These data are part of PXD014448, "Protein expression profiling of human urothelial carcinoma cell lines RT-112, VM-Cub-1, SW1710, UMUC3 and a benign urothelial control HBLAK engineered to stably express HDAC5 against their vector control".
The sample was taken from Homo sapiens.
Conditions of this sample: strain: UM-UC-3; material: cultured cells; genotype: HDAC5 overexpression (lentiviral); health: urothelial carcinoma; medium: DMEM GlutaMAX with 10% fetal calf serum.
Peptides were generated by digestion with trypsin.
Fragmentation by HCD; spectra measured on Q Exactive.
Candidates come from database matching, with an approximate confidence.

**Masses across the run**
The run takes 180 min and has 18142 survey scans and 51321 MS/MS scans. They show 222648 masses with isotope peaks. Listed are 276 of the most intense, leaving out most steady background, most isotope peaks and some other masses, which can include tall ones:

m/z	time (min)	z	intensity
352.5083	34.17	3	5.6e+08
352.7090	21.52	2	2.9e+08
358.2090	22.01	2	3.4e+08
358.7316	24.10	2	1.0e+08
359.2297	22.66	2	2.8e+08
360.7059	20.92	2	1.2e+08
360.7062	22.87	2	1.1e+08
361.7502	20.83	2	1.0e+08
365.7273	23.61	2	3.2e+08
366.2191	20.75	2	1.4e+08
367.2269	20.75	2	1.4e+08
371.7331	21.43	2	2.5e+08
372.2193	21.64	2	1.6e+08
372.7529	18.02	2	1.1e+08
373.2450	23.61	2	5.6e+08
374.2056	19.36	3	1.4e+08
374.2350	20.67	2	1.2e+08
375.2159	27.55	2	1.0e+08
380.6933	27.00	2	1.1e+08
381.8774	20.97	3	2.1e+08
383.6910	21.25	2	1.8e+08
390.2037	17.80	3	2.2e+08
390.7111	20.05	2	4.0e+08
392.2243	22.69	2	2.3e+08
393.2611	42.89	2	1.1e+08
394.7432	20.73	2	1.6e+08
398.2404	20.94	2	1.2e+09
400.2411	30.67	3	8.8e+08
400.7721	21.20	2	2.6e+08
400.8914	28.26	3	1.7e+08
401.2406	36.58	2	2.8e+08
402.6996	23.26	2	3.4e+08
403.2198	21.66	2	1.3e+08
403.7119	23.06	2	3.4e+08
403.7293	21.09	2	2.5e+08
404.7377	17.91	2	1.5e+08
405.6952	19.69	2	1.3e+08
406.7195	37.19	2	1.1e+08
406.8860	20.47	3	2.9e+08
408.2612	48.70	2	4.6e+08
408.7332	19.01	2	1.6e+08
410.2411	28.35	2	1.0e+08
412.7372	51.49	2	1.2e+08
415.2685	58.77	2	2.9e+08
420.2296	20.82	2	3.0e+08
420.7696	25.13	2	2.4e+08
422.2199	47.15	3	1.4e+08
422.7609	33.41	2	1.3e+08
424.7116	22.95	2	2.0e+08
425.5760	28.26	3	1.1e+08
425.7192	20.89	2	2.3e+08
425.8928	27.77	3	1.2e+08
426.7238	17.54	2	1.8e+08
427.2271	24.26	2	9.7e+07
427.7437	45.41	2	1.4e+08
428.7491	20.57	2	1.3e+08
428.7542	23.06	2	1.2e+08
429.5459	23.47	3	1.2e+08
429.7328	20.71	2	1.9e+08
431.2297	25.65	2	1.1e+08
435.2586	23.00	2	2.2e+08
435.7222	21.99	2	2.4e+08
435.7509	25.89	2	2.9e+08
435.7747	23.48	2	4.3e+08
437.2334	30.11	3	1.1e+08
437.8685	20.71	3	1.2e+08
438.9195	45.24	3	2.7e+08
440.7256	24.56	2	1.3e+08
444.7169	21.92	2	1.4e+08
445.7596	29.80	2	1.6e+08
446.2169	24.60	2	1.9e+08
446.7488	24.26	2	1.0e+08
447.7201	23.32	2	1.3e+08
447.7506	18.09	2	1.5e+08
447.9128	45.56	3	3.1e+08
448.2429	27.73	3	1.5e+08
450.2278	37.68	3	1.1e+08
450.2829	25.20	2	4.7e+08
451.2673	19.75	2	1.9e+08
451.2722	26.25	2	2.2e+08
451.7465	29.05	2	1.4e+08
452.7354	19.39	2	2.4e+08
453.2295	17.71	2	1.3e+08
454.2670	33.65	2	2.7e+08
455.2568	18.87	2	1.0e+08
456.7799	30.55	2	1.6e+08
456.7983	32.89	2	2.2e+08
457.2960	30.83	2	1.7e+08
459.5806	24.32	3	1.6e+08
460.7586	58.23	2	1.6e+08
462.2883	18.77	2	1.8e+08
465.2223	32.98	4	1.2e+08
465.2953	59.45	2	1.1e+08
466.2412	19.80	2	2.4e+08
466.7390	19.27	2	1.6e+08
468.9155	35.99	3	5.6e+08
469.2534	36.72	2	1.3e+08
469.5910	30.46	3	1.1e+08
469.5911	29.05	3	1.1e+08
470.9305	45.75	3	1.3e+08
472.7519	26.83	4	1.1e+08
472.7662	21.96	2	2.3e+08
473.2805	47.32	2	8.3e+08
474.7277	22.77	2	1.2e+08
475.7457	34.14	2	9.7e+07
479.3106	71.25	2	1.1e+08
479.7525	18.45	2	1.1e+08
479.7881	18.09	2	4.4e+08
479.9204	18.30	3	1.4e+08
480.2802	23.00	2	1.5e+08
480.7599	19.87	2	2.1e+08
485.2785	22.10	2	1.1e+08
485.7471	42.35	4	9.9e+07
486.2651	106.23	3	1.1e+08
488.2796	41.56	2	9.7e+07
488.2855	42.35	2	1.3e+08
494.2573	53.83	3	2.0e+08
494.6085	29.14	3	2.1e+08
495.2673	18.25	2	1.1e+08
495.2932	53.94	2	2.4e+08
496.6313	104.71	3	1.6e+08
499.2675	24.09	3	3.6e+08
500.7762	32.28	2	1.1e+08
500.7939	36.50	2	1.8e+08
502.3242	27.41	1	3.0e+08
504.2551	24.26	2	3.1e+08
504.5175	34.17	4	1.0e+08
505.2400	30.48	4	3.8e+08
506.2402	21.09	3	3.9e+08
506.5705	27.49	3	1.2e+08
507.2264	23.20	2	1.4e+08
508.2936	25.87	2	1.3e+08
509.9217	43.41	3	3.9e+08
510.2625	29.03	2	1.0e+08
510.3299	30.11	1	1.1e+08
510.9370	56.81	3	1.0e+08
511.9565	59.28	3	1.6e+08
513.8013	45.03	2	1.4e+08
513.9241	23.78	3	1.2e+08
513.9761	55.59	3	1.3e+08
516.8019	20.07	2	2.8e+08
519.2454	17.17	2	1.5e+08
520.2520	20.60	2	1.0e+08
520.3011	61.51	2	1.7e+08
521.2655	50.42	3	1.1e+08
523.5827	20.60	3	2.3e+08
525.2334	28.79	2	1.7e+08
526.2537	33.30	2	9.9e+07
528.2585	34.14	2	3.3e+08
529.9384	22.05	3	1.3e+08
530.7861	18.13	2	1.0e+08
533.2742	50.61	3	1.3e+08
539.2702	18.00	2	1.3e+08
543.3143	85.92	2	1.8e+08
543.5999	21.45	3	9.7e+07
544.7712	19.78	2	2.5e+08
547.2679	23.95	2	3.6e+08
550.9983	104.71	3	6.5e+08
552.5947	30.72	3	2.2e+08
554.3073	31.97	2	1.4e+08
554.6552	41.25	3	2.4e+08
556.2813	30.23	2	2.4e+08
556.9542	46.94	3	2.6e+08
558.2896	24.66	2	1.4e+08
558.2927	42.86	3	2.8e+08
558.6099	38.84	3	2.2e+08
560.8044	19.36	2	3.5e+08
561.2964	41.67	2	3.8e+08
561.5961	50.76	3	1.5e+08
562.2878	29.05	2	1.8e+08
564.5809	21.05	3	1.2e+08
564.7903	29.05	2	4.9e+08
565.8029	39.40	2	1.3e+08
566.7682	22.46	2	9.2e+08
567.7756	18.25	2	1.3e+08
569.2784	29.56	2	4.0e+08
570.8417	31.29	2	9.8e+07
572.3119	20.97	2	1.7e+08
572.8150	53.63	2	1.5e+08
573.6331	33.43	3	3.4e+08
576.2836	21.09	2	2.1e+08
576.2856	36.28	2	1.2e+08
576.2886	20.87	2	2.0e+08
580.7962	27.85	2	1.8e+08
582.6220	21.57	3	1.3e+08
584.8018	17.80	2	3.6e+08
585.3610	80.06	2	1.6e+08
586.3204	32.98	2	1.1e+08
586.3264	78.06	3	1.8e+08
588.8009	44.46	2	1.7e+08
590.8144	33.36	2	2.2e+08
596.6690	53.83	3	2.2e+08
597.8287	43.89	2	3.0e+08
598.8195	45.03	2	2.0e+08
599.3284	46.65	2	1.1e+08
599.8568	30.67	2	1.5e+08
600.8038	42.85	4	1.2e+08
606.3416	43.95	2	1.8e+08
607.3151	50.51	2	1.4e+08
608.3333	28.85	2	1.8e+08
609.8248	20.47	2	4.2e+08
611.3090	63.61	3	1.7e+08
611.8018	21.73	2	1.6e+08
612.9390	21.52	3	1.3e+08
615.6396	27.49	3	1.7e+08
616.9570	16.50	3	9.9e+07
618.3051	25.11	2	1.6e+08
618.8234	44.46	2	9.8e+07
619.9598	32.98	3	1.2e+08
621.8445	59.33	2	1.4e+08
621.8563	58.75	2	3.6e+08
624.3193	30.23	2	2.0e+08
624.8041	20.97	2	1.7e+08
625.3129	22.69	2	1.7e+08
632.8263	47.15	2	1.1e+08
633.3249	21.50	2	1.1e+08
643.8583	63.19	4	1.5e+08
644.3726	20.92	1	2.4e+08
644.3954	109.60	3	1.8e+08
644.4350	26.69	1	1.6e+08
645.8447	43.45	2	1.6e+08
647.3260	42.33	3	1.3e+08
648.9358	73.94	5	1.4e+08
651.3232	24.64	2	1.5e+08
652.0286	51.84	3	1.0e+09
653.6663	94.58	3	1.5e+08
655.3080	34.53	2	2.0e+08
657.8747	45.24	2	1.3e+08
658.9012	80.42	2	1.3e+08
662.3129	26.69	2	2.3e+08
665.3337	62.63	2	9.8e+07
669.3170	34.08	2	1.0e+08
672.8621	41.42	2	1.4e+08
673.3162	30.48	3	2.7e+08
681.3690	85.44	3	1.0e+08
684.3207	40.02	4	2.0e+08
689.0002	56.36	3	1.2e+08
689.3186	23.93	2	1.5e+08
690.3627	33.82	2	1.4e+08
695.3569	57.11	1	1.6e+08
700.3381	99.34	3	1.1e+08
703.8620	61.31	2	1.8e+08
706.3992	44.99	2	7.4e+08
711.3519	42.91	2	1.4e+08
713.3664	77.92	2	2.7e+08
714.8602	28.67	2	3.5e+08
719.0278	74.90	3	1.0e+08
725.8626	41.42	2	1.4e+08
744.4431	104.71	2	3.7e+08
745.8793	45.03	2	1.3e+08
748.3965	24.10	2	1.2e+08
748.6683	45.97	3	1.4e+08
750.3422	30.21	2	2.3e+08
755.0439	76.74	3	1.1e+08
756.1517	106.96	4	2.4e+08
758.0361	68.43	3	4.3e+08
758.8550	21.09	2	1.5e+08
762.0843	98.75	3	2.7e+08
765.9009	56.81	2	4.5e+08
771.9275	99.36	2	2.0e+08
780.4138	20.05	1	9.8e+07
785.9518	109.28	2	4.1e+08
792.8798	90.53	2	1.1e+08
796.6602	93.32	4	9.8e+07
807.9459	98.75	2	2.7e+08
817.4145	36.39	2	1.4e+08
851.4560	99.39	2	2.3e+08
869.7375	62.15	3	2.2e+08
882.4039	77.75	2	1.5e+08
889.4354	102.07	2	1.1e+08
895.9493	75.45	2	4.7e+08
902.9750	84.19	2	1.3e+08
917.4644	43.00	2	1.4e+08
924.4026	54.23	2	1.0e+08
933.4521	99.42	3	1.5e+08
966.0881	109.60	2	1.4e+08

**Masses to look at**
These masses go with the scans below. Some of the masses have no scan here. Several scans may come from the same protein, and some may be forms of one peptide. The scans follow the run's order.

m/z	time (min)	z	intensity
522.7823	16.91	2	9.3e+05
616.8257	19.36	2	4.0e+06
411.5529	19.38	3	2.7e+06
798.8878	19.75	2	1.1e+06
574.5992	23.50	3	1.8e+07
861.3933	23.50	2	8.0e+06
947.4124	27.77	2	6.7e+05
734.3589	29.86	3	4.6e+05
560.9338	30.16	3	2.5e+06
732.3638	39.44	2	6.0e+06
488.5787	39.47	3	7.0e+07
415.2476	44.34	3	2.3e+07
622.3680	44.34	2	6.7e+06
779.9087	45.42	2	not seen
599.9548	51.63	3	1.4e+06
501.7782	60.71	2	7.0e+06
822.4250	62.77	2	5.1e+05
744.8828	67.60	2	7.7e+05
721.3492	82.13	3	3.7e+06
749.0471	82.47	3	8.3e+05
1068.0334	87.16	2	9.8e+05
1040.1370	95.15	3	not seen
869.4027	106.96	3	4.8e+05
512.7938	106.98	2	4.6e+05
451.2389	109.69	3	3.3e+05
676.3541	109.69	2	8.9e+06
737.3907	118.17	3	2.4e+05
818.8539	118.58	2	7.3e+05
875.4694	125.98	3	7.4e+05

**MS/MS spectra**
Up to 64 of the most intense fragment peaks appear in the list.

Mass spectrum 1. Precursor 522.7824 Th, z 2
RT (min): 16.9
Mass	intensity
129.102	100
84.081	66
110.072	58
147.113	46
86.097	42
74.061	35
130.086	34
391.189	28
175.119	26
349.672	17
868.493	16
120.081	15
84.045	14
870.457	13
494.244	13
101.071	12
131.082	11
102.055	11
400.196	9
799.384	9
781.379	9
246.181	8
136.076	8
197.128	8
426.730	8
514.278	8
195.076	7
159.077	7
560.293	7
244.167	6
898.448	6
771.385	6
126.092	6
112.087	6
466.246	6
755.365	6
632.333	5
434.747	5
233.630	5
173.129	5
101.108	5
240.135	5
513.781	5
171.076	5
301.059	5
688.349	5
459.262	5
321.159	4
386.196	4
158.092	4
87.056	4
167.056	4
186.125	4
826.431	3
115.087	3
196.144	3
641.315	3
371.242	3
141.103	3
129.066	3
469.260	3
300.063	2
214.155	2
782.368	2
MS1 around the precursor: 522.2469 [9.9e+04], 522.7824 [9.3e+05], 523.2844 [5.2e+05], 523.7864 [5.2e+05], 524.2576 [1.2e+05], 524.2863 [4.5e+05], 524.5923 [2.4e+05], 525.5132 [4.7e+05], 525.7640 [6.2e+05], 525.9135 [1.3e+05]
Putative peptide: AREHFGTVK
Estimated confidence: 99%
Runners-up: nothing close
Explained peaks:
m/z 147.113: y(1)
m/z 246.181: y(2)
m/z 494.244: b(4)
m/z 641.315: b(5)
m/z 321.159: b(5)²⁺
m/z 349.672: b(6)²⁺
m/z 799.384: b(7)
m/z 400.196: b(7)²⁺
m/z 898.448: b(8)
m/z 129.102: y(1)-H2O
m/z 130.086: y(1)-NH3
m/z 781.379: b(7)-H2O
m/z 391.189: b(7)-H2O²⁺
m/z 771.385: a(7)
m/z 870.457: a(8)
m/z 513.781: precursor-H2O²⁺
m/z 74.061: T immonium
m/z 84.045: E-H2O immonium
m/z 84.081: K-NH3 immonium
m/z 101.108: K immonium
m/z 102.055: E immonium
m/z 110.072: H immonium
m/z 112.087: R-NH3 immonium
m/z 120.081: F immonium

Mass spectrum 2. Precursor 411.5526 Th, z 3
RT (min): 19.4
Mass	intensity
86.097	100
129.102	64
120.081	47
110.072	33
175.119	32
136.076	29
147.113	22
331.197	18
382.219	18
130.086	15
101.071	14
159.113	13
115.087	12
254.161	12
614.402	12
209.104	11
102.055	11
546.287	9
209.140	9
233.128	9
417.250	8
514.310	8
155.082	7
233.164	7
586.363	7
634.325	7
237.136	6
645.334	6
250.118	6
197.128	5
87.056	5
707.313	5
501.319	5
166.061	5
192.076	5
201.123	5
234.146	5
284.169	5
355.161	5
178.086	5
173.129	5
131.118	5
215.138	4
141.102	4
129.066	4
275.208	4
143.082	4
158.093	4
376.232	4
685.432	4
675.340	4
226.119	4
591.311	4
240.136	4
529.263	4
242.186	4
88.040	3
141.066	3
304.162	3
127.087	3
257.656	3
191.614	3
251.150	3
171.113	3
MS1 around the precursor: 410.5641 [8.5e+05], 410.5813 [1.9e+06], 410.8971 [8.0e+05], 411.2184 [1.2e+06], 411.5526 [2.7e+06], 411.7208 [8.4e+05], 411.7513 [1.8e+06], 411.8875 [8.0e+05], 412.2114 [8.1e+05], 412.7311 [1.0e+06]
Putative peptide: RPQPYPYPSK
Estimated confidence: 99%
Runners-up: nothing close
Explained peaks:
m/z 147.113: y(1)
m/z 234.146: y(2)
m/z 331.197: y(3)
m/z 591.311: y(5)
m/z 254.161: b(2)
m/z 382.219: b(3)
m/z 191.614: b(3)²⁺
m/z 240.136: b(4)²⁺
m/z 129.102: y(1)-H2O
m/z 130.086: y(1)-NH3
m/z 237.136: b(2)-NH3
m/z 101.071: Q immonium
m/z 136.076: Y immonium

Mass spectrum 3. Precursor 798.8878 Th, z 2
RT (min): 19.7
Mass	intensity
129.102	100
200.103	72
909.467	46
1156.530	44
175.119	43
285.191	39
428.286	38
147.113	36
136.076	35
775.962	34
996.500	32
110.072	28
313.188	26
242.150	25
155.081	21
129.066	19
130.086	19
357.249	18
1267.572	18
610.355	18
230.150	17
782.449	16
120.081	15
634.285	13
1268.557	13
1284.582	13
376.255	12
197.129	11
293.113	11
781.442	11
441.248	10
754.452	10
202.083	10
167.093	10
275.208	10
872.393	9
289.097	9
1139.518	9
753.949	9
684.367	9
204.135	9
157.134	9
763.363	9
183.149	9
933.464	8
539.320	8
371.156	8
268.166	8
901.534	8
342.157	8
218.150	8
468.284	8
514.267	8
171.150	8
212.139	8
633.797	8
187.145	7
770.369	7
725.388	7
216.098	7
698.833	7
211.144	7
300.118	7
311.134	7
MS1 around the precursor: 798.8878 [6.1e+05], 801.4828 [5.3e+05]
Putative peptide: AGALQC(cam)SPSDAYTKK
Estimated confidence: 99%
Runners-up: nothing close
Explained peaks:
m/z 147.113: y(1)
m/z 275.208: y(2)
m/z 376.255: y(3)
m/z 539.320: y(4)
m/z 610.355: y(5)
m/z 725.388: y(6)
m/z 909.467: y(8)
m/z 996.500: y(9)
m/z 1156.530: y(10)
m/z 1284.582: y(11)
m/z 763.363: y(14)²⁺
m/z 129.066: b(2)
m/z 200.103: b(3)
m/z 313.188: b(4)
m/z 441.248: b(5)
m/z 872.393: b(9)
m/z 129.102: y(1)-H2O
m/z 130.086: y(1)-NH3
m/z 1267.572: y(11)-NH3
m/z 633.797: y(11)-H2O²⁺
m/z 634.285: y(11)-NH3²⁺
m/z 285.191: a(4)
m/z 212.139: internal TK-H2O
m/z 230.150: internal TK
m/z 242.150: internal LQ
m/z 289.097: internal QC(cam)
m/z 300.118: internal PSD
m/z 371.156: internal PSDA
m/z 136.076: Y immonium

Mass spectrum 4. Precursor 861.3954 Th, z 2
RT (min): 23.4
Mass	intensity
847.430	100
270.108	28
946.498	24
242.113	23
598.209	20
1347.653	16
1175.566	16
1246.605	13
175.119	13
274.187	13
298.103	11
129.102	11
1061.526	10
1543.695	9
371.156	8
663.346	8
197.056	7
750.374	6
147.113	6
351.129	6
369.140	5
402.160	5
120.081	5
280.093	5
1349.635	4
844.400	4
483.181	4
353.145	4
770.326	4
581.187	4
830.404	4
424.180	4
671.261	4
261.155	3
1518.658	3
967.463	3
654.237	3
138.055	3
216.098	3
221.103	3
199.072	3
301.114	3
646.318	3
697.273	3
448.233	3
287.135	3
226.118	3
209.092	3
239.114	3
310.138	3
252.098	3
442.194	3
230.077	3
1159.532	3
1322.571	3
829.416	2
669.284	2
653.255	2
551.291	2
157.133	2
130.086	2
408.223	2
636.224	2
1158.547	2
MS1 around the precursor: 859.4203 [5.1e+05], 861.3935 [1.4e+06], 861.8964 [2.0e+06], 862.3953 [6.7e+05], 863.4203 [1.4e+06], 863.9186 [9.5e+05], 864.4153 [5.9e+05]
Putative peptide: SAGALEEGTSEGQLC(cam)GR
Estimated confidence: 90%
Runners-up: nothing close
Explained peaks:
m/z 175.119: y(1)
m/z 1322.571: y(12)
m/z 216.098: b(3)
m/z 287.135: b(4)

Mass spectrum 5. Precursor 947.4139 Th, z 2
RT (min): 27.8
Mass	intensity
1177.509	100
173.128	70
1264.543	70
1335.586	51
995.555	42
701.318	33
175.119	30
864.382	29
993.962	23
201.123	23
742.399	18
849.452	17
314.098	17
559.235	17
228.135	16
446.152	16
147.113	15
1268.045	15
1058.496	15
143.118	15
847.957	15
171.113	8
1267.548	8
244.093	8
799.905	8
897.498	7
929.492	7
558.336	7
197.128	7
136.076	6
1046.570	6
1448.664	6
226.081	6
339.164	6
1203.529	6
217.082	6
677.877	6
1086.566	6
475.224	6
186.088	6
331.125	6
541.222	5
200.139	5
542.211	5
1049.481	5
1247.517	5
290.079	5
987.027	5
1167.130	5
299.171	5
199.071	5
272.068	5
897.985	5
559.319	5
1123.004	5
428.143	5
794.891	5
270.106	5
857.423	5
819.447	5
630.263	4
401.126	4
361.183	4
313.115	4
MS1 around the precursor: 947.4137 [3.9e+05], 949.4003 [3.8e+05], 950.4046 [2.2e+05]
Putative peptide: DSENLASPSEYPENGER
Estimated confidence: 99%
Runners-up: nothing close
Explained peaks:
m/z 175.119: y(1)
m/z 361.183: y(3)
m/z 475.224: y(4)
m/z 701.318: y(6)
m/z 864.382: y(7)
m/z 1177.509: y(10)
m/z 1264.543: y(11)
m/z 1335.586: y(12)
m/z 1448.664: y(13)
m/z 446.152: b(4)
m/z 559.235: b(5)
m/z 1247.517: y(11)-NH3
m/z 314.098: b(3)-H2O
m/z 428.143: b(4)-H2O
m/z 541.222: b(5)-H2O
m/z 542.211: b(5)-NH3
m/z 199.071: internal SE-H2O
m/z 200.139: internal NL-CO
m/z 217.082: internal SE
m/z 226.081: internal EN-H2O
m/z 228.135: internal NL
m/z 244.093: internal EN
m/z 299.171: internal NLA
m/z 313.115: internal SEN-H2O
m/z 331.125: internal SEN
m/z 136.076: Y immonium

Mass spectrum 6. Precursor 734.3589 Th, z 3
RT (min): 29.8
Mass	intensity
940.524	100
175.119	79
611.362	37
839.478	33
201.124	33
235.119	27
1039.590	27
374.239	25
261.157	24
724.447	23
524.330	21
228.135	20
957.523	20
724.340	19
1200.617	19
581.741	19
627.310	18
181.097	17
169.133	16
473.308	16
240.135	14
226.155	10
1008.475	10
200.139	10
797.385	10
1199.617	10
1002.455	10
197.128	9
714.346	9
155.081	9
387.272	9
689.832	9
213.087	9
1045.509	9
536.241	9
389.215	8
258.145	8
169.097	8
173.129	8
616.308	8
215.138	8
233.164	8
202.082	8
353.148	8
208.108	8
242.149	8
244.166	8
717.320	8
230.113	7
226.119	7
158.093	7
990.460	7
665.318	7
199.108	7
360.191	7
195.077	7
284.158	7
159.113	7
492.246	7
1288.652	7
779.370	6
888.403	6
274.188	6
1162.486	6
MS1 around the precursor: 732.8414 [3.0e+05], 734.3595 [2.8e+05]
Putative peptide: (cam)-KPTDGASSSNC(cam)VTDISHLVR
Estimated confidence: 70%
Runners-up: nothing close
Explained peaks:
m/z 175.119: y(1)
m/z 274.188: y(2)
m/z 387.272: y(3)
m/z 524.330: y(4)
m/z 611.362: y(5)
m/z 724.447: y(6)
m/z 839.478: y(7)
m/z 940.524: y(8)
m/z 1039.590: y(9)
m/z 1199.617: y(10)
m/z 1008.475: y(19)²⁺
m/z 627.310: b(6)
m/z 714.346: b(7)
m/z 888.403: b(9)
m/z 1002.455: b(10)
m/z 1162.486: b(11)
m/z 581.741: b(11)²⁺
m/z 158.093: y(1)-NH3
m/z 779.370: y(14)-NH3²⁺
m/z 173.129: internal VT-CO
m/z 181.097: internal PT-H2O
m/z 199.108: internal PT
m/z 201.124: internal VT
m/z 202.082: internal SN

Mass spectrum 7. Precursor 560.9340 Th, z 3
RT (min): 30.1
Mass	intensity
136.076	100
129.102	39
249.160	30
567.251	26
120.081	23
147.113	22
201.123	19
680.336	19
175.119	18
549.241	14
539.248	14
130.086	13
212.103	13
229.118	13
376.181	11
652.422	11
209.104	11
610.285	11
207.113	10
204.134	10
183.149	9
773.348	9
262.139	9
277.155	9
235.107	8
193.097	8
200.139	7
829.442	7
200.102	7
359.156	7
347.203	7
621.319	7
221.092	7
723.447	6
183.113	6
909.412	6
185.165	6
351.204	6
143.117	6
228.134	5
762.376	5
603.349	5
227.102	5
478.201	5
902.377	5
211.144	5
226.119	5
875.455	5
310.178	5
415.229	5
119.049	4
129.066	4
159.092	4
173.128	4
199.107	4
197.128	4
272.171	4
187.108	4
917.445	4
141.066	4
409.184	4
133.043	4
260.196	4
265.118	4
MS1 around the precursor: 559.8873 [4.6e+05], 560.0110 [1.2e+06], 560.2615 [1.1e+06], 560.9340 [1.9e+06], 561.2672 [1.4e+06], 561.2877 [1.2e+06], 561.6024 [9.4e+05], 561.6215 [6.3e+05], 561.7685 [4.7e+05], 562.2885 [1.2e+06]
Putative peptide: HAEASAIVEYAYNDK
Estimated confidence: 99%
Runners-up: nothing close
Explained peaks:
m/z 147.113: y(1)
m/z 262.139: y(2)
m/z 376.181: y(3)
m/z 539.248: y(4)
m/z 610.285: y(5)
m/z 773.348: y(6)
m/z 902.377: y(7)
m/z 209.104: b(2)
m/z 409.184: b(4)
m/z 567.251: b(6)
m/z 680.336: b(7)
m/z 129.102: y(1)-H2O
m/z 130.086: y(1)-NH3
m/z 359.156: y(3)-NH3
m/z 478.201: b(5)-H2O
m/z 549.241: b(6)-H2O
m/z 201.123: internal VE-CO
m/z 207.113: internal YA-CO
m/z 229.118: internal VE
m/z 235.107: internal YA
m/z 136.076: Y immonium

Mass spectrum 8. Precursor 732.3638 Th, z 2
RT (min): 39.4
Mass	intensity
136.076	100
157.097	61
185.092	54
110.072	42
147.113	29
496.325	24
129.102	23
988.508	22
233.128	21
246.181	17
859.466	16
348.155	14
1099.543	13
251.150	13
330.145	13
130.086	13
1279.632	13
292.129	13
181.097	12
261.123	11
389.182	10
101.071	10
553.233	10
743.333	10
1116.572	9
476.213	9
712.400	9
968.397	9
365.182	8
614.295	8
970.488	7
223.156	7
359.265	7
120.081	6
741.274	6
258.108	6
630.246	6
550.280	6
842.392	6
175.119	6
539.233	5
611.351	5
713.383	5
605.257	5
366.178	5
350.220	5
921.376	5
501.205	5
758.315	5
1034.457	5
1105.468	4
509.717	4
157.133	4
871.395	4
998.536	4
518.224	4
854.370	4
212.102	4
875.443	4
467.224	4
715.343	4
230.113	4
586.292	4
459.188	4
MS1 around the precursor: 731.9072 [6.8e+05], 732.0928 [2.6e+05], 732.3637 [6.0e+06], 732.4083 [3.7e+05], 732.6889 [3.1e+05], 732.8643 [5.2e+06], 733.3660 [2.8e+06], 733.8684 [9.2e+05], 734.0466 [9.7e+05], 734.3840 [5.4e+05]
Putative peptide: SPYQEFTDHLVK
Estimated confidence: 99%
Runners-up: nothing close
Explained peaks:
m/z 147.113: y(1)
m/z 246.181: y(2)
m/z 359.265: y(3)
m/z 496.325: y(4)
m/z 611.351: y(5)
m/z 712.400: y(6)
m/z 859.466: y(7)
m/z 988.508: y(8)
m/z 1116.572: y(9)
m/z 1279.632: y(10)
m/z 185.092: b(2)
m/z 348.155: b(3)
m/z 476.213: b(4)
m/z 605.257: b(5)
m/z 968.397: b(8)
m/z 1105.468: b(9)
m/z 553.233: b(9)²⁺
m/z 129.102: y(1)-H2O
m/z 130.086: y(1)-NH3
m/z 1099.543: y(9)-NH3
m/z 550.280: y(9)-NH3²⁺
m/z 330.145: b(3)-H2O
m/z 459.188: b(4)-NH3
m/z 157.097: a(2)
m/z 223.156: internal HL-CO
m/z 230.113: internal QE-CO
m/z 233.128: internal PY-CO
m/z 251.150: internal HL
m/z 258.108: internal QE
m/z 261.123: internal PY
m/z 292.129: internal YQ
m/z 350.220: internal HLV
m/z 366.178: internal DHL
m/z 389.182: internal PYQ
m/z 467.224: internal TDHL
m/z 501.205: internal FTDH
m/z 518.224: internal PYQE
m/z 101.071: Q immonium
m/z 110.072: H immonium
m/z 120.081: F immonium
m/z 136.076: Y immonium

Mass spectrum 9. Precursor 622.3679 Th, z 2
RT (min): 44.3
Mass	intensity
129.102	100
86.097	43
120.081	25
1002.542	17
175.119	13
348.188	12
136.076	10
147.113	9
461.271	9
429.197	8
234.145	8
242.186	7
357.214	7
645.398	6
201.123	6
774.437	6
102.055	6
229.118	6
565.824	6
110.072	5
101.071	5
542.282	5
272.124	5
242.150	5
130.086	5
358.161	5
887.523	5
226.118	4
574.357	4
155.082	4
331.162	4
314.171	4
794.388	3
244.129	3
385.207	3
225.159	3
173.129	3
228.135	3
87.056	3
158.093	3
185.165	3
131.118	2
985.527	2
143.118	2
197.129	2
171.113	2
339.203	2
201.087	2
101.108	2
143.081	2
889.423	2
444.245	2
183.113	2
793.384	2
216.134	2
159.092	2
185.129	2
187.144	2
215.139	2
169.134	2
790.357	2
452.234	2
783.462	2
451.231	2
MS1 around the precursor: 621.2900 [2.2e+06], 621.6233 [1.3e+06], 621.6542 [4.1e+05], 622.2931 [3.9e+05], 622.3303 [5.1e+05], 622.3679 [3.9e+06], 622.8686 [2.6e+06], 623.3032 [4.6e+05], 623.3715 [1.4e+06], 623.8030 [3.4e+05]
Putative peptide: LKDLEALLNSK
Estimated confidence: 99%
Runners-up: nothing close
Explained peaks:
m/z 147.113: y(1)
m/z 234.145: y(2)
m/z 348.188: y(3)
m/z 461.271: y(4)
m/z 574.357: y(5)
m/z 645.398: y(6)
m/z 774.437: y(7)
m/z 887.523: y(8)
m/z 1002.542: y(9)
m/z 565.824: y(10)²⁺
m/z 242.186: b(2)
m/z 357.214: b(3)
m/z 783.462: b(7)
m/z 129.102: y(1)-H2O
m/z 130.086: y(1)-NH3
m/z 216.134: y(2)-H2O
m/z 331.162: y(3)-NH3
m/z 444.245: y(4)-NH3
m/z 985.527: y(9)-NH3
m/z 225.159: b(2)-NH3
m/z 339.203: b(3)-H2O
m/z 314.171: internal LEA
m/z 358.161: internal DLE
m/z 429.197: internal DLEA
m/z 86.097: L/I immonium
m/z 87.056: N immonium
m/z 101.108: K immonium
m/z 102.055: E immonium

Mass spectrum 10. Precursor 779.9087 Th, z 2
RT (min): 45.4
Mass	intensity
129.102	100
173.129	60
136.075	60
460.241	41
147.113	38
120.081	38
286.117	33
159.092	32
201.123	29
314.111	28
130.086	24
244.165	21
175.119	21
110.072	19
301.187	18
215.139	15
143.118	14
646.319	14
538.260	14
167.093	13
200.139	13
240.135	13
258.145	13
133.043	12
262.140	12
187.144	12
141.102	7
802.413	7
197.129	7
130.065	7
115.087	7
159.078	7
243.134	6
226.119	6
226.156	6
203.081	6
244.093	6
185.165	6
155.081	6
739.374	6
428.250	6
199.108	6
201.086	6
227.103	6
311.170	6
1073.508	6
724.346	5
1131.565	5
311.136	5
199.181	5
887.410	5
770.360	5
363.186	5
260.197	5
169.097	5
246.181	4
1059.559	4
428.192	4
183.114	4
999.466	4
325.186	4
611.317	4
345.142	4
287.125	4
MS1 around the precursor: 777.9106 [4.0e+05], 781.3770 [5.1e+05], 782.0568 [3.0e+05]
Putative peptide: KAEVTLDGVWPTDK
Estimated confidence: 99%
Runners-up: nothing close
Explained peaks:
m/z 147.113: y(1)
m/z 262.140: y(2)
m/z 363.186: y(3)
m/z 460.241: y(4)
m/z 646.319: y(5)
m/z 802.413: y(7)
m/z 1131.565: y(10)
m/z 200.139: b(2)
m/z 428.250: b(4)
m/z 129.102: y(1)-H2O
m/z 130.086: y(1)-NH3
m/z 183.114: b(2)-NH3
m/z 311.170: b(3)-H2O
m/z 301.187: a(3)
m/z 159.092: W immonium

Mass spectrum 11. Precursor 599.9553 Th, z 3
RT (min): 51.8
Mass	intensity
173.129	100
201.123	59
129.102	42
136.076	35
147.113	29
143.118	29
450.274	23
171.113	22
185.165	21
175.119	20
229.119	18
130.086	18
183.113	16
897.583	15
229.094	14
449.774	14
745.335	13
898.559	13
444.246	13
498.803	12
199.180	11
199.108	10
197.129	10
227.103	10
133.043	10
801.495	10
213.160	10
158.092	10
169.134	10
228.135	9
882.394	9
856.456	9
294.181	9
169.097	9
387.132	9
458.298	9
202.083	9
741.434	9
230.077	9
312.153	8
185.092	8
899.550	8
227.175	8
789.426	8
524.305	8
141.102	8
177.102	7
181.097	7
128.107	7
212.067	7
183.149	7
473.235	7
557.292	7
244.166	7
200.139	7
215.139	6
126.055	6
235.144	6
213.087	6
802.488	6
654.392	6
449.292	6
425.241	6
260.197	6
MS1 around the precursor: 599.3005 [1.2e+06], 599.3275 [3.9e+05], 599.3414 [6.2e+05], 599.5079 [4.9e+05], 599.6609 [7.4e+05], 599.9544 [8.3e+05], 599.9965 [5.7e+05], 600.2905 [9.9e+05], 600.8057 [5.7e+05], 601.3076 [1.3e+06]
Putative peptide: SLVTVETDAHGSFC(cam)FK
Estimated confidence: 90%
Runners-up: nothing close
Explained peaks:
m/z 147.113: y(1)
m/z 294.181: y(2)
m/z 745.335: y(6)
m/z 882.394: y(7)
m/z 201.123: b(2)
m/z 129.102: y(1)-H2O
m/z 130.086: y(1)-NH3
m/z 183.113: b(2)-H2O
m/z 173.129: a(2)
m/z 133.043: C(cam) immonium

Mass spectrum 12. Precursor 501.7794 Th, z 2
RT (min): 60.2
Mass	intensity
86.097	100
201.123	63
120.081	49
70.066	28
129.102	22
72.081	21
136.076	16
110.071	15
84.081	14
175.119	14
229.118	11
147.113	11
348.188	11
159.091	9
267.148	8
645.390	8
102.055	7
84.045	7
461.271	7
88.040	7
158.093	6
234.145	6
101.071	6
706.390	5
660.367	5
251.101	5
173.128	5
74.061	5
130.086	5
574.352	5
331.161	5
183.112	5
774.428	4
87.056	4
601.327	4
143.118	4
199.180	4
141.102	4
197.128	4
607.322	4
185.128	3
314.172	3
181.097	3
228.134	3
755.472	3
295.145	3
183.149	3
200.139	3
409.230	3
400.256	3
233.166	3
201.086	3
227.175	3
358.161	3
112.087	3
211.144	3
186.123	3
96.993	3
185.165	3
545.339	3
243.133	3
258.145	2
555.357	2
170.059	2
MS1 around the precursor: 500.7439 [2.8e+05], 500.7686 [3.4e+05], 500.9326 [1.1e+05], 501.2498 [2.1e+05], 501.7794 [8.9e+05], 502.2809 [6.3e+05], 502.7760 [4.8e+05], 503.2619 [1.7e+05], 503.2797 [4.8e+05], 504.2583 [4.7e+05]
Compared with scan 9, this peptide measures about 241.18 Da lighter. Shared peaks include scan 9's y(1), y(2), y(3), y(4), y(5), y(6) and y(7).
Putative peptide: DLEALLNSK
Estimated confidence: 99%
Runners-up: nothing close
Explained peaks:
m/z 147.113: y(1)
m/z 234.145: y(2)
m/z 348.188: y(3)
m/z 461.271: y(4)
m/z 574.352: y(5)
m/z 645.390: y(6)
m/z 774.428: y(7)
m/z 229.118: b(2)
m/z 358.161: b(3)
m/z 129.102: y(1)-H2O
m/z 130.086: y(1)-NH3
m/z 331.161: y(3)-NH3
m/z 88.040: a(1)
m/z 201.123: a(2)
m/z 185.128: internal AL
m/z 199.180: internal LL-CO
m/z 200.139: internal LN-CO
m/z 201.086: internal EA
m/z 227.175: internal LL
m/z 228.134: internal LN
m/z 243.133: internal LE
m/z 314.172: internal LEA
m/z 84.045: E-H2O immonium
m/z 84.081: K-NH3 immonium
m/z 86.097: L/I immonium
m/z 87.056: N immonium
m/z 102.055: E immonium

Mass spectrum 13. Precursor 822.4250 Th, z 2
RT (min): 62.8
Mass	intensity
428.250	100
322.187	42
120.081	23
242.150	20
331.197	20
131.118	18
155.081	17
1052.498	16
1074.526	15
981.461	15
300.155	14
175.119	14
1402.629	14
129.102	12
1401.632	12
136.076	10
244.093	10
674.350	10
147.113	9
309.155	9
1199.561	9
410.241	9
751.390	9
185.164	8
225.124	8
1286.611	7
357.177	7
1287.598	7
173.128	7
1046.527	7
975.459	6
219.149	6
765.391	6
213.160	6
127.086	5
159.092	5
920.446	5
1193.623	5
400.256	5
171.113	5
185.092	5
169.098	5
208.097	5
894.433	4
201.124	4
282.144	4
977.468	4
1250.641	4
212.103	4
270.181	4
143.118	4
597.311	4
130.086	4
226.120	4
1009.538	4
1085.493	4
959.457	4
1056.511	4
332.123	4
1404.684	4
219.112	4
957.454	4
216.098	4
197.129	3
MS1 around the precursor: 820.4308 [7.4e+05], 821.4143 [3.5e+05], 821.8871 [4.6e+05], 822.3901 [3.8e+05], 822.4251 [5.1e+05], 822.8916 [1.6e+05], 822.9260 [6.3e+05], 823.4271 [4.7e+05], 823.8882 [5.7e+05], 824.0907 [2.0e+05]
Putative peptide: AAPGPGPSTFSFVPPSK
Estimated confidence: 99%
Runners-up: nothing close
Explained peaks:
m/z 147.113: y(1)
m/z 331.197: y(3)
m/z 428.250: y(4)
m/z 1009.538: y(9)
m/z 1193.623: y(11)
m/z 597.311: y(11)²⁺
m/z 1250.641: y(12)
m/z 674.350: y(13)²⁺
m/z 751.390: y(15)²⁺
m/z 129.102: y(1)-H2O
m/z 130.086: y(1)-NH3
m/z 410.241: y(4)-H2O
m/z 212.103: internal GPG
m/z 226.120: internal APG
m/z 282.144: internal PPS
m/z 309.155: internal PGPG
m/z 120.081: F immonium
Another precursor seems to contribute: LQDSFASETNLDFR, 2+, precursor 821.89. Ions: y(1) 175.119, b(2) 242.150, y(2) 322.187, b(3) 357.177, y(6) 765.391, y(7) 894.433, y(8) 981.461, y(9) 1052.498, y(10) 1199.561, y(12) 1401.632

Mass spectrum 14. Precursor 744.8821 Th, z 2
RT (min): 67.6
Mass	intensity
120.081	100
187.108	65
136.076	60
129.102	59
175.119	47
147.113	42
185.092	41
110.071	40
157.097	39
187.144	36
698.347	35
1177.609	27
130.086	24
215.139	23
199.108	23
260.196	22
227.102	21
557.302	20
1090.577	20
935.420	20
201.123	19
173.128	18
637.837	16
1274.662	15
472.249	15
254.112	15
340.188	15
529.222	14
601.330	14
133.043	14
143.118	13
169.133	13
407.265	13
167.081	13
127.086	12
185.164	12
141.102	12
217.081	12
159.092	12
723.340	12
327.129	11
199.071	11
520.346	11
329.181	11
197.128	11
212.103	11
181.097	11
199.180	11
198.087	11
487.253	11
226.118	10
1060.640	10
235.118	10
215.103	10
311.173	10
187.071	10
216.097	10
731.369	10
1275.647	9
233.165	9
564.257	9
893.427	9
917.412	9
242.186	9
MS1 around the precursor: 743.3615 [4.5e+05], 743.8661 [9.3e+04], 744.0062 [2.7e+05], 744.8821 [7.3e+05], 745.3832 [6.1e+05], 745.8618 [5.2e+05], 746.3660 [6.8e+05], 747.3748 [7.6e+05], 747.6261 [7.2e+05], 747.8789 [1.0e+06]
Putative peptide: DVPSSEQPELFLK
Estimated confidence: 99%
Runners-up: nothing close
Explained peaks:
m/z 147.113: y(1)
m/z 260.196: y(2)
m/z 407.265: y(3)
m/z 520.346: y(4)
m/z 1090.577: y(9)
m/z 1177.609: y(10)
m/z 1274.662: y(11)
m/z 637.837: y(11)²⁺
m/z 215.103: b(2)
m/z 129.102: y(1)-H2O
m/z 130.086: y(1)-NH3
m/z 242.186: y(2)-H2O
m/z 187.108: a(2)
m/z 340.188: internal PEL
m/z 487.253: internal PELF
m/z 529.222: internal PSSEQ
m/z 120.081: F immonium

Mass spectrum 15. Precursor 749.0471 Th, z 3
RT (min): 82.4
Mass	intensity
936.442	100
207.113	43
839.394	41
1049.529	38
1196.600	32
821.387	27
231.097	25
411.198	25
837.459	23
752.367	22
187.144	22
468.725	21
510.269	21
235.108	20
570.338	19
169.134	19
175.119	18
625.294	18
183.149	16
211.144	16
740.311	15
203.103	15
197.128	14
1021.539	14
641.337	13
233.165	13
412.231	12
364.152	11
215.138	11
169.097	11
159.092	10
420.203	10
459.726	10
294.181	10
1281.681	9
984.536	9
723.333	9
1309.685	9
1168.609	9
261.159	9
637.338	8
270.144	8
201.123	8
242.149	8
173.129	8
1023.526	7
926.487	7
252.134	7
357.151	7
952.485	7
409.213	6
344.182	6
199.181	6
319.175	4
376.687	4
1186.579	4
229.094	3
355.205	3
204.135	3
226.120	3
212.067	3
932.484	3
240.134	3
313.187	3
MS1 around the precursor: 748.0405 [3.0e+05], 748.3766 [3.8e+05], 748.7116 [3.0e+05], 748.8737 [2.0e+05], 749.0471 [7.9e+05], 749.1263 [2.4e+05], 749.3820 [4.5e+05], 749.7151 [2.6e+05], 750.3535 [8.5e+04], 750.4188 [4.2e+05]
Putative peptide: (cam)-RPTPQDSPIFLPVDDTSFR
Estimated confidence: 70%
Runners-up: nothing close
Explained peaks:
m/z 175.119: y(1)
m/z 409.213: y(3)
m/z 510.269: y(4)
m/z 625.294: y(5)
m/z 740.311: y(6)
m/z 412.231: b(3)
m/z 637.338: b(5)
m/z 319.175: b(5)²⁺
m/z 752.367: b(6)
m/z 376.687: b(6)²⁺
m/z 839.394: b(7)
m/z 420.203: b(7)²⁺
m/z 936.442: b(8)
m/z 468.725: b(8)²⁺
m/z 1049.529: b(9)
m/z 1196.600: b(10)
m/z 1309.685: b(11)
m/z 821.387: b(7)-H2O
m/z 411.198: b(7)-H2O²⁺
m/z 459.726: b(8)-H2O²⁺
m/z 1021.539: a(9)
m/z 1168.609: a(10)
m/z 169.134: internal PV-CO
m/z 183.149: internal PI-CO
m/z 197.128: internal PV
m/z 207.113: internal SF-CO
m/z 211.144: internal PI
m/z 226.120: internal PQ
m/z 233.165: internal IF-CO
m/z 235.108: internal SF
m/z 261.159: internal IF

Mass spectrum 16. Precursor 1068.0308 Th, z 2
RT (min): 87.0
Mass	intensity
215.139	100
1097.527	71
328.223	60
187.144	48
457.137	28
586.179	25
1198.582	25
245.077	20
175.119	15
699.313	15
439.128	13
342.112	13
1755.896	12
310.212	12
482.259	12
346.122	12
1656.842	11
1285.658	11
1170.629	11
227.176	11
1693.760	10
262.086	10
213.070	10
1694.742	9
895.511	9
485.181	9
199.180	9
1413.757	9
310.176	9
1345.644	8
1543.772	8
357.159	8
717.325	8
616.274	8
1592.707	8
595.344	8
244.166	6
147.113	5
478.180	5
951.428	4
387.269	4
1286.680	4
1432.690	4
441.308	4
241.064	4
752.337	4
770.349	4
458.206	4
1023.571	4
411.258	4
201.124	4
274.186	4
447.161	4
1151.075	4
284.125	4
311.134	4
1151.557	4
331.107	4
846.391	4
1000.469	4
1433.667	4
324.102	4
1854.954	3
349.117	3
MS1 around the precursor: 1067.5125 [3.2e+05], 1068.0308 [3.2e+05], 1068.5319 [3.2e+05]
Putative peptide: unknown
Part of the spectrum fits: TIIITC(cam)SFTPGSC(cam)TLTAYK, 2+, precursor 1067.53. Ions: y(1) 147.113, b(2) 215.139, y(2) 310.176, b(3) 328.223, b(4) 441.308, y(4) 482.259, y(5) 595.344, y(10) 1097.527, y(11) 1198.582, y(12) 1345.644, y(14) 1592.707, y(15) 1693.760

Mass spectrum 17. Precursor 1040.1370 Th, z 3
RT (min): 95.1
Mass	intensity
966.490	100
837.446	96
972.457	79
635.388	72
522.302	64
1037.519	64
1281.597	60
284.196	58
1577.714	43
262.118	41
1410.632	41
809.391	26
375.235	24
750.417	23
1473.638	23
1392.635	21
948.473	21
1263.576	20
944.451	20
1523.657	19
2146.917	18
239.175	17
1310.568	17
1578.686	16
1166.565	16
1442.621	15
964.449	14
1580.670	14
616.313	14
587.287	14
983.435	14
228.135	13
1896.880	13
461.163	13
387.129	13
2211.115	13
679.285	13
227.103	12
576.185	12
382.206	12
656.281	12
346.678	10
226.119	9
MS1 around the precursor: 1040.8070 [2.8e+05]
Putative peptide: unassigned

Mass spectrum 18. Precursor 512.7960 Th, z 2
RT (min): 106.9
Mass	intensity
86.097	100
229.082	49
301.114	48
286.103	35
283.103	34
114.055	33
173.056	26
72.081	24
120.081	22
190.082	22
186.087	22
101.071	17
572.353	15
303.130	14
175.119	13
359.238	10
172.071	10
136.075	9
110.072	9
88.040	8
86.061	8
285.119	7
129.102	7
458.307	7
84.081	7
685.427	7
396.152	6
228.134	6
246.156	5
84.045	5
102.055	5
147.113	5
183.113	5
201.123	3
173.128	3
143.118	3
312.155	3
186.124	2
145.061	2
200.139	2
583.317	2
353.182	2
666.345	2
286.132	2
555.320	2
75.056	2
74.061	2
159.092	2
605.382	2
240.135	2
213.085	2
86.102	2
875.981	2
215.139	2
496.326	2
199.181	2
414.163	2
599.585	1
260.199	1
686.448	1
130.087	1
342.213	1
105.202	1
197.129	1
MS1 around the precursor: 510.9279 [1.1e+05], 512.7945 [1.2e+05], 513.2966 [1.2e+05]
Putative peptide: (pyro)-QDLLNVLAR
Estimated confidence: 99%
Runners-up: nothing close
Explained peaks:
m/z 175.119: y(1)
m/z 246.156: y(2)
m/z 359.238: y(3)
m/z 458.307: y(4)
m/z 572.353: y(5)
m/z 685.427: y(6)
m/z 666.345: b(6)
m/z 342.213: y(3)-NH3
m/z 555.320: y(5)-NH3
m/z 84.045: a(1)
m/z 312.155: a(3)
m/z 72.081: V immonium
m/z 86.097: L/I immonium
m/z 88.040: D immonium
m/z 101.071: Q immonium

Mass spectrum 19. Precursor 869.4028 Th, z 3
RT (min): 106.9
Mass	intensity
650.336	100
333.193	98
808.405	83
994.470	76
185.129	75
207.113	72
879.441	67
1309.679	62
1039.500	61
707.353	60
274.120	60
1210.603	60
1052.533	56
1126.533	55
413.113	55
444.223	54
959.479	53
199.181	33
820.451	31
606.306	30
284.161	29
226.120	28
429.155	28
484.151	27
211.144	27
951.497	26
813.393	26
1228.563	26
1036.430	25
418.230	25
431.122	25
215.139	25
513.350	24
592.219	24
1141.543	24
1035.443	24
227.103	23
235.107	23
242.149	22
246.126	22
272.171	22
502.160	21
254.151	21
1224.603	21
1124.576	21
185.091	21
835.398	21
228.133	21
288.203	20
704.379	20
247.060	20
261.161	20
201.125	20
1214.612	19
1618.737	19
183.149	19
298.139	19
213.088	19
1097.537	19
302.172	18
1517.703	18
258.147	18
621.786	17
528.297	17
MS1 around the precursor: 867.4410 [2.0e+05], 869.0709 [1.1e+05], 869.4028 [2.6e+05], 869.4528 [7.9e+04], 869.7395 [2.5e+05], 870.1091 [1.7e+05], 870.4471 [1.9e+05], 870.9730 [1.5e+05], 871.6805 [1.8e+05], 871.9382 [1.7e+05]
Putative peptide: VAWSPC(cam)GNYLASASFDATTC(cam)IWK isolated at M+1
Estimated confidence: 90%
Runners-up: nothing close
Explained peaks:
m/z 333.193: y(2)
m/z 606.306: y(4)
m/z 707.353: y(5)
m/z 808.405: y(6)
m/z 879.441: y(7)
m/z 994.470: y(8)
m/z 1141.543: y(9)
m/z 1228.563: y(10)
m/z 444.223: b(4)
m/z 1035.443: b(9)
m/z 429.155: internal PC(cam)GN
m/z 592.219: internal PC(cam)GNY

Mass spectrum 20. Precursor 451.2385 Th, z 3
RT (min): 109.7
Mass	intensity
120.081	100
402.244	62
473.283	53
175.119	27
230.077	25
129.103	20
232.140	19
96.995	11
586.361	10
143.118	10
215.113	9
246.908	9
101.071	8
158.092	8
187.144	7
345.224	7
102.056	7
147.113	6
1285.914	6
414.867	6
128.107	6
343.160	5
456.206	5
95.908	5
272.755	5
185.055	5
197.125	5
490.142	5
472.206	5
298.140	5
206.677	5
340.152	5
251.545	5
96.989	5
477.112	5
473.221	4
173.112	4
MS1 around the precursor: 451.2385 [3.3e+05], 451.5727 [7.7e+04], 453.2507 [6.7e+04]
Putative peptide: DNLEFFLAGIGR
Estimated confidence: 99%
Runners-up: nothing close
Explained peaks:
m/z 175.119: y(1)
m/z 232.140: y(2)
m/z 345.224: y(3)
m/z 402.244: y(4)
m/z 473.283: y(5)
m/z 586.361: y(6)
m/z 230.077: b(2)
m/z 343.160: b(3)
m/z 472.206: b(4)
m/z 158.092: y(1)-NH3
m/z 215.113: y(2)-NH3
m/z 102.056: E immonium
m/z 120.081: F immonium

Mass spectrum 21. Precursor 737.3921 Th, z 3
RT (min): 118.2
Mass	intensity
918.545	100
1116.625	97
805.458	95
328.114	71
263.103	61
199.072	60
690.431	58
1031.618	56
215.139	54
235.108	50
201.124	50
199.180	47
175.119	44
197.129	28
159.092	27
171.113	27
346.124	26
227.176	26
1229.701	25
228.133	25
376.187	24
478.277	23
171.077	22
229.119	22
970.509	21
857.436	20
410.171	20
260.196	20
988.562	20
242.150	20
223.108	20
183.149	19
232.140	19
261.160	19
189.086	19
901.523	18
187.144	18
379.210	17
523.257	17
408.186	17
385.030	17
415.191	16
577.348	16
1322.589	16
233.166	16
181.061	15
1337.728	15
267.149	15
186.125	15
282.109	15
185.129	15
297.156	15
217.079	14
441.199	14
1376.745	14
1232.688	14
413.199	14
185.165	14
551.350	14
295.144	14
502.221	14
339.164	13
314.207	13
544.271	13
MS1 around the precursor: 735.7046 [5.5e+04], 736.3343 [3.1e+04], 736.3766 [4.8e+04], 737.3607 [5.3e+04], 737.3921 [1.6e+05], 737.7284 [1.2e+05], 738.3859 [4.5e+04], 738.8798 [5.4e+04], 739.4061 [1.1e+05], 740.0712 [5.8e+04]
Putative peptide: ESEIIDFFLGASLK(cam)DEVLK
Estimated confidence: 30%
Runners-up: nothing close
Explained peaks:
m/z 260.196: y(2)
m/z 901.523: y(7)
m/z 988.562: y(8)
m/z 1116.625: y(10)
m/z 1229.701: y(11)
m/z 1376.745: y(12)
m/z 217.079: b(2)
m/z 346.124: b(3)
m/z 199.072: b(2)-H2O
m/z 328.114: b(3)-H2O
m/z 441.199: b(4)-H2O
m/z 189.086: a(2)
m/z 242.150: internal LGA
m/z 376.187: internal IDF
m/z 410.171: internal DFF

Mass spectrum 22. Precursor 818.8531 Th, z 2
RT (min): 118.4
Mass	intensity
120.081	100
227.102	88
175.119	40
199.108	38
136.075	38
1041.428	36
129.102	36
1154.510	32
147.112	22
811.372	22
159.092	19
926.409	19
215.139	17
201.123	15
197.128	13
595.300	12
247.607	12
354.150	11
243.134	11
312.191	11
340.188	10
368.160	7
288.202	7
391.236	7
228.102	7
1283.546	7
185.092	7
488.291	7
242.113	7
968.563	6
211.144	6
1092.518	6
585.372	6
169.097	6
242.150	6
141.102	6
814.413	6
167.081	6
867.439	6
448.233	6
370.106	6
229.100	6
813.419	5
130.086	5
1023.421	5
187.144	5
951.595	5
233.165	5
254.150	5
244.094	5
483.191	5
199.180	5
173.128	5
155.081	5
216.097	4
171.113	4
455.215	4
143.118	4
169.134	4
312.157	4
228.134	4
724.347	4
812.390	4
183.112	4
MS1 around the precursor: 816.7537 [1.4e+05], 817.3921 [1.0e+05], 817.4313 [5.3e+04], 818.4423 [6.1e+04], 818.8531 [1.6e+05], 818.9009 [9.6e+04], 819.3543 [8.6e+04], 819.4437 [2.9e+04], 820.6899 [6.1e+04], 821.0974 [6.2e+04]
Putative peptide: C(pyrocam)IPEIDDSEFC(cam)IR
Estimated confidence: 70%
Runners-up: nothing close
Explained peaks:
m/z 175.119: y(1)
m/z 288.202: y(2)
m/z 448.233: y(3)
m/z 595.300: y(4)
m/z 724.347: y(5)
m/z 811.372: y(6)
m/z 926.409: y(7)
m/z 1041.428: y(8)
m/z 1154.510: y(9)
m/z 1283.546: y(10)
m/z 354.150: b(3)
m/z 483.191: b(4)
m/z 1023.421: y(8)-H2O
m/z 229.100: a(2)
m/z 340.188: internal IPE
m/z 455.215: internal PEID
m/z 120.081: F immonium

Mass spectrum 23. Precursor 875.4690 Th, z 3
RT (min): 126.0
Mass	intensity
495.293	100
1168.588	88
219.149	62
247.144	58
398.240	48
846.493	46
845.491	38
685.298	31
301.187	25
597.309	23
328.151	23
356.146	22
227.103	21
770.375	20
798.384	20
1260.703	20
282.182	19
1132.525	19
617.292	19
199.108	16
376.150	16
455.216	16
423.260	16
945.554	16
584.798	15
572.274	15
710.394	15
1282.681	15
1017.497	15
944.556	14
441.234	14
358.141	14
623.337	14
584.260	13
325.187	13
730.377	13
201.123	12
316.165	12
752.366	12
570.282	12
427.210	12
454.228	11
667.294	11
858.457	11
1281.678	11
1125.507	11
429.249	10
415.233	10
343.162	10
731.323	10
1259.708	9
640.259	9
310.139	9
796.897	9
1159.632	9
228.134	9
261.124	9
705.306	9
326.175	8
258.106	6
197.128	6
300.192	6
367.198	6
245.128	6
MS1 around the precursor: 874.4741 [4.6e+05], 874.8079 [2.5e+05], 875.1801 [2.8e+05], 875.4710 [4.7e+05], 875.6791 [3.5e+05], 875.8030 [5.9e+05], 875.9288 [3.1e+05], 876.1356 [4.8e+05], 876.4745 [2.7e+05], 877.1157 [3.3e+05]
Putative peptide: VFVSLPTELEDLIPEVEEFYKK
Estimated confidence: 60%
Runners-up: nothing close
Explained peaks:
m/z 1168.588: y(9)
m/z 584.798: y(9)²⁺
m/z 1281.678: y(10)
m/z 247.144: b(2)
m/z 415.233: b(4)-H2O
m/z 219.149: a(2)
m/z 282.182: internal VSL-H2O
m/z 300.192: internal VSL
m/z 310.139: internal PTE-H2O
m/z 328.151: internal PTE
m/z 441.234: internal LPTE
m/z 455.216: internal PEVE
m/z 584.260: internal PEVEE
m/z 731.323: internal PEVEEF
m/z 1282.681: y(10) isotope

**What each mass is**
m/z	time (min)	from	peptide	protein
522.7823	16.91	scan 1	AREHFGTVK	TSN
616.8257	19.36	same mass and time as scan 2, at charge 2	RPQPYPYPSK	TMX1
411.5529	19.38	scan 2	RPQPYPYPSK	TMX1
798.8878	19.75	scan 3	AGALQC(cam)SPSDAYTKK	TLN1
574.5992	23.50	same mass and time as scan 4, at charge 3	SAGALEEGTSEGQLC(cam)GR	ARMC10
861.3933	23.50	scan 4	SAGALEEGTSEGQLC(cam)GR	ARMC10
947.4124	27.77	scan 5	DSENLASPSEYPENGER	NUP98
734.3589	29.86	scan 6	(cam)-KPTDGASSSNC(cam)VTDISHLVR (uncertain)	NASP, if the peptide is right
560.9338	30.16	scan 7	HAEASAIVEYAYNDK	PUM3
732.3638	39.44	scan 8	SPYQEFTDHLVK	RPS2
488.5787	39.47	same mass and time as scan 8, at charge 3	SPYQEFTDHLVK	RPS2
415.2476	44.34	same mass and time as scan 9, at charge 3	LKDLEALLNSK	LMNA
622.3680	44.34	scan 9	LKDLEALLNSK	LMNA
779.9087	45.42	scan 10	KAEVTLDGVWPTDK	NUP98
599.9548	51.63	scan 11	SLVTVETDAHGSFC(cam)FK	NOMO2 (or a close relative)
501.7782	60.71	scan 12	DLEALLNSK	LMNA
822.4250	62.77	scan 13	AAPGPGPSTFSFVPPSK	NUP214
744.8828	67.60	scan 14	DVPSSEQPELFLK	PPP2R5E
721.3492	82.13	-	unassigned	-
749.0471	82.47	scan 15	(cam)-RPTPQDSPIFLPVDDTSFR (uncertain)	FASN, if the peptide is right
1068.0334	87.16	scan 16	unassigned	-
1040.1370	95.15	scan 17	unassigned	-
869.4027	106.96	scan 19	VAWSPC(cam)GNYLASASFDATTC(cam)IWK isolated at M+1	CIAO1
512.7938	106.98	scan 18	(pyro)-QDLLNVLAR	CCDC47
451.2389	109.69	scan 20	DNLEFFLAGIGR	FASN
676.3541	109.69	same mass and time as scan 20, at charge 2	DNLEFFLAGIGR	FASN
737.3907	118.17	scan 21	ESEIIDFFLGASLK(cam)DEVLK (only a guess)	RPS2, if the peptide is right
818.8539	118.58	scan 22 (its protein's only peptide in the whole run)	C(pyrocam)IPEIDDSEFC(cam)IR (uncertain)	PSMG2, if the peptide is right (rests on one peptide)
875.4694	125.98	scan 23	VFVSLPTELEDLIPEVEEFYKK (uncertain)	CUL5, if the peptide is right

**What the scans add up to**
- Scans 5 and 10: 2 peptides of Nuclear pore complex protein Nup98-Nup96 (NUP98, P52948). These scans cover residues 617-633 and 818-831 of its 1817 residues.
- Scans 9 and 12: 2 peptides of Prelamin-A/C (LMNA, P02545). These scans cover residues 134-144 of its 664 residues.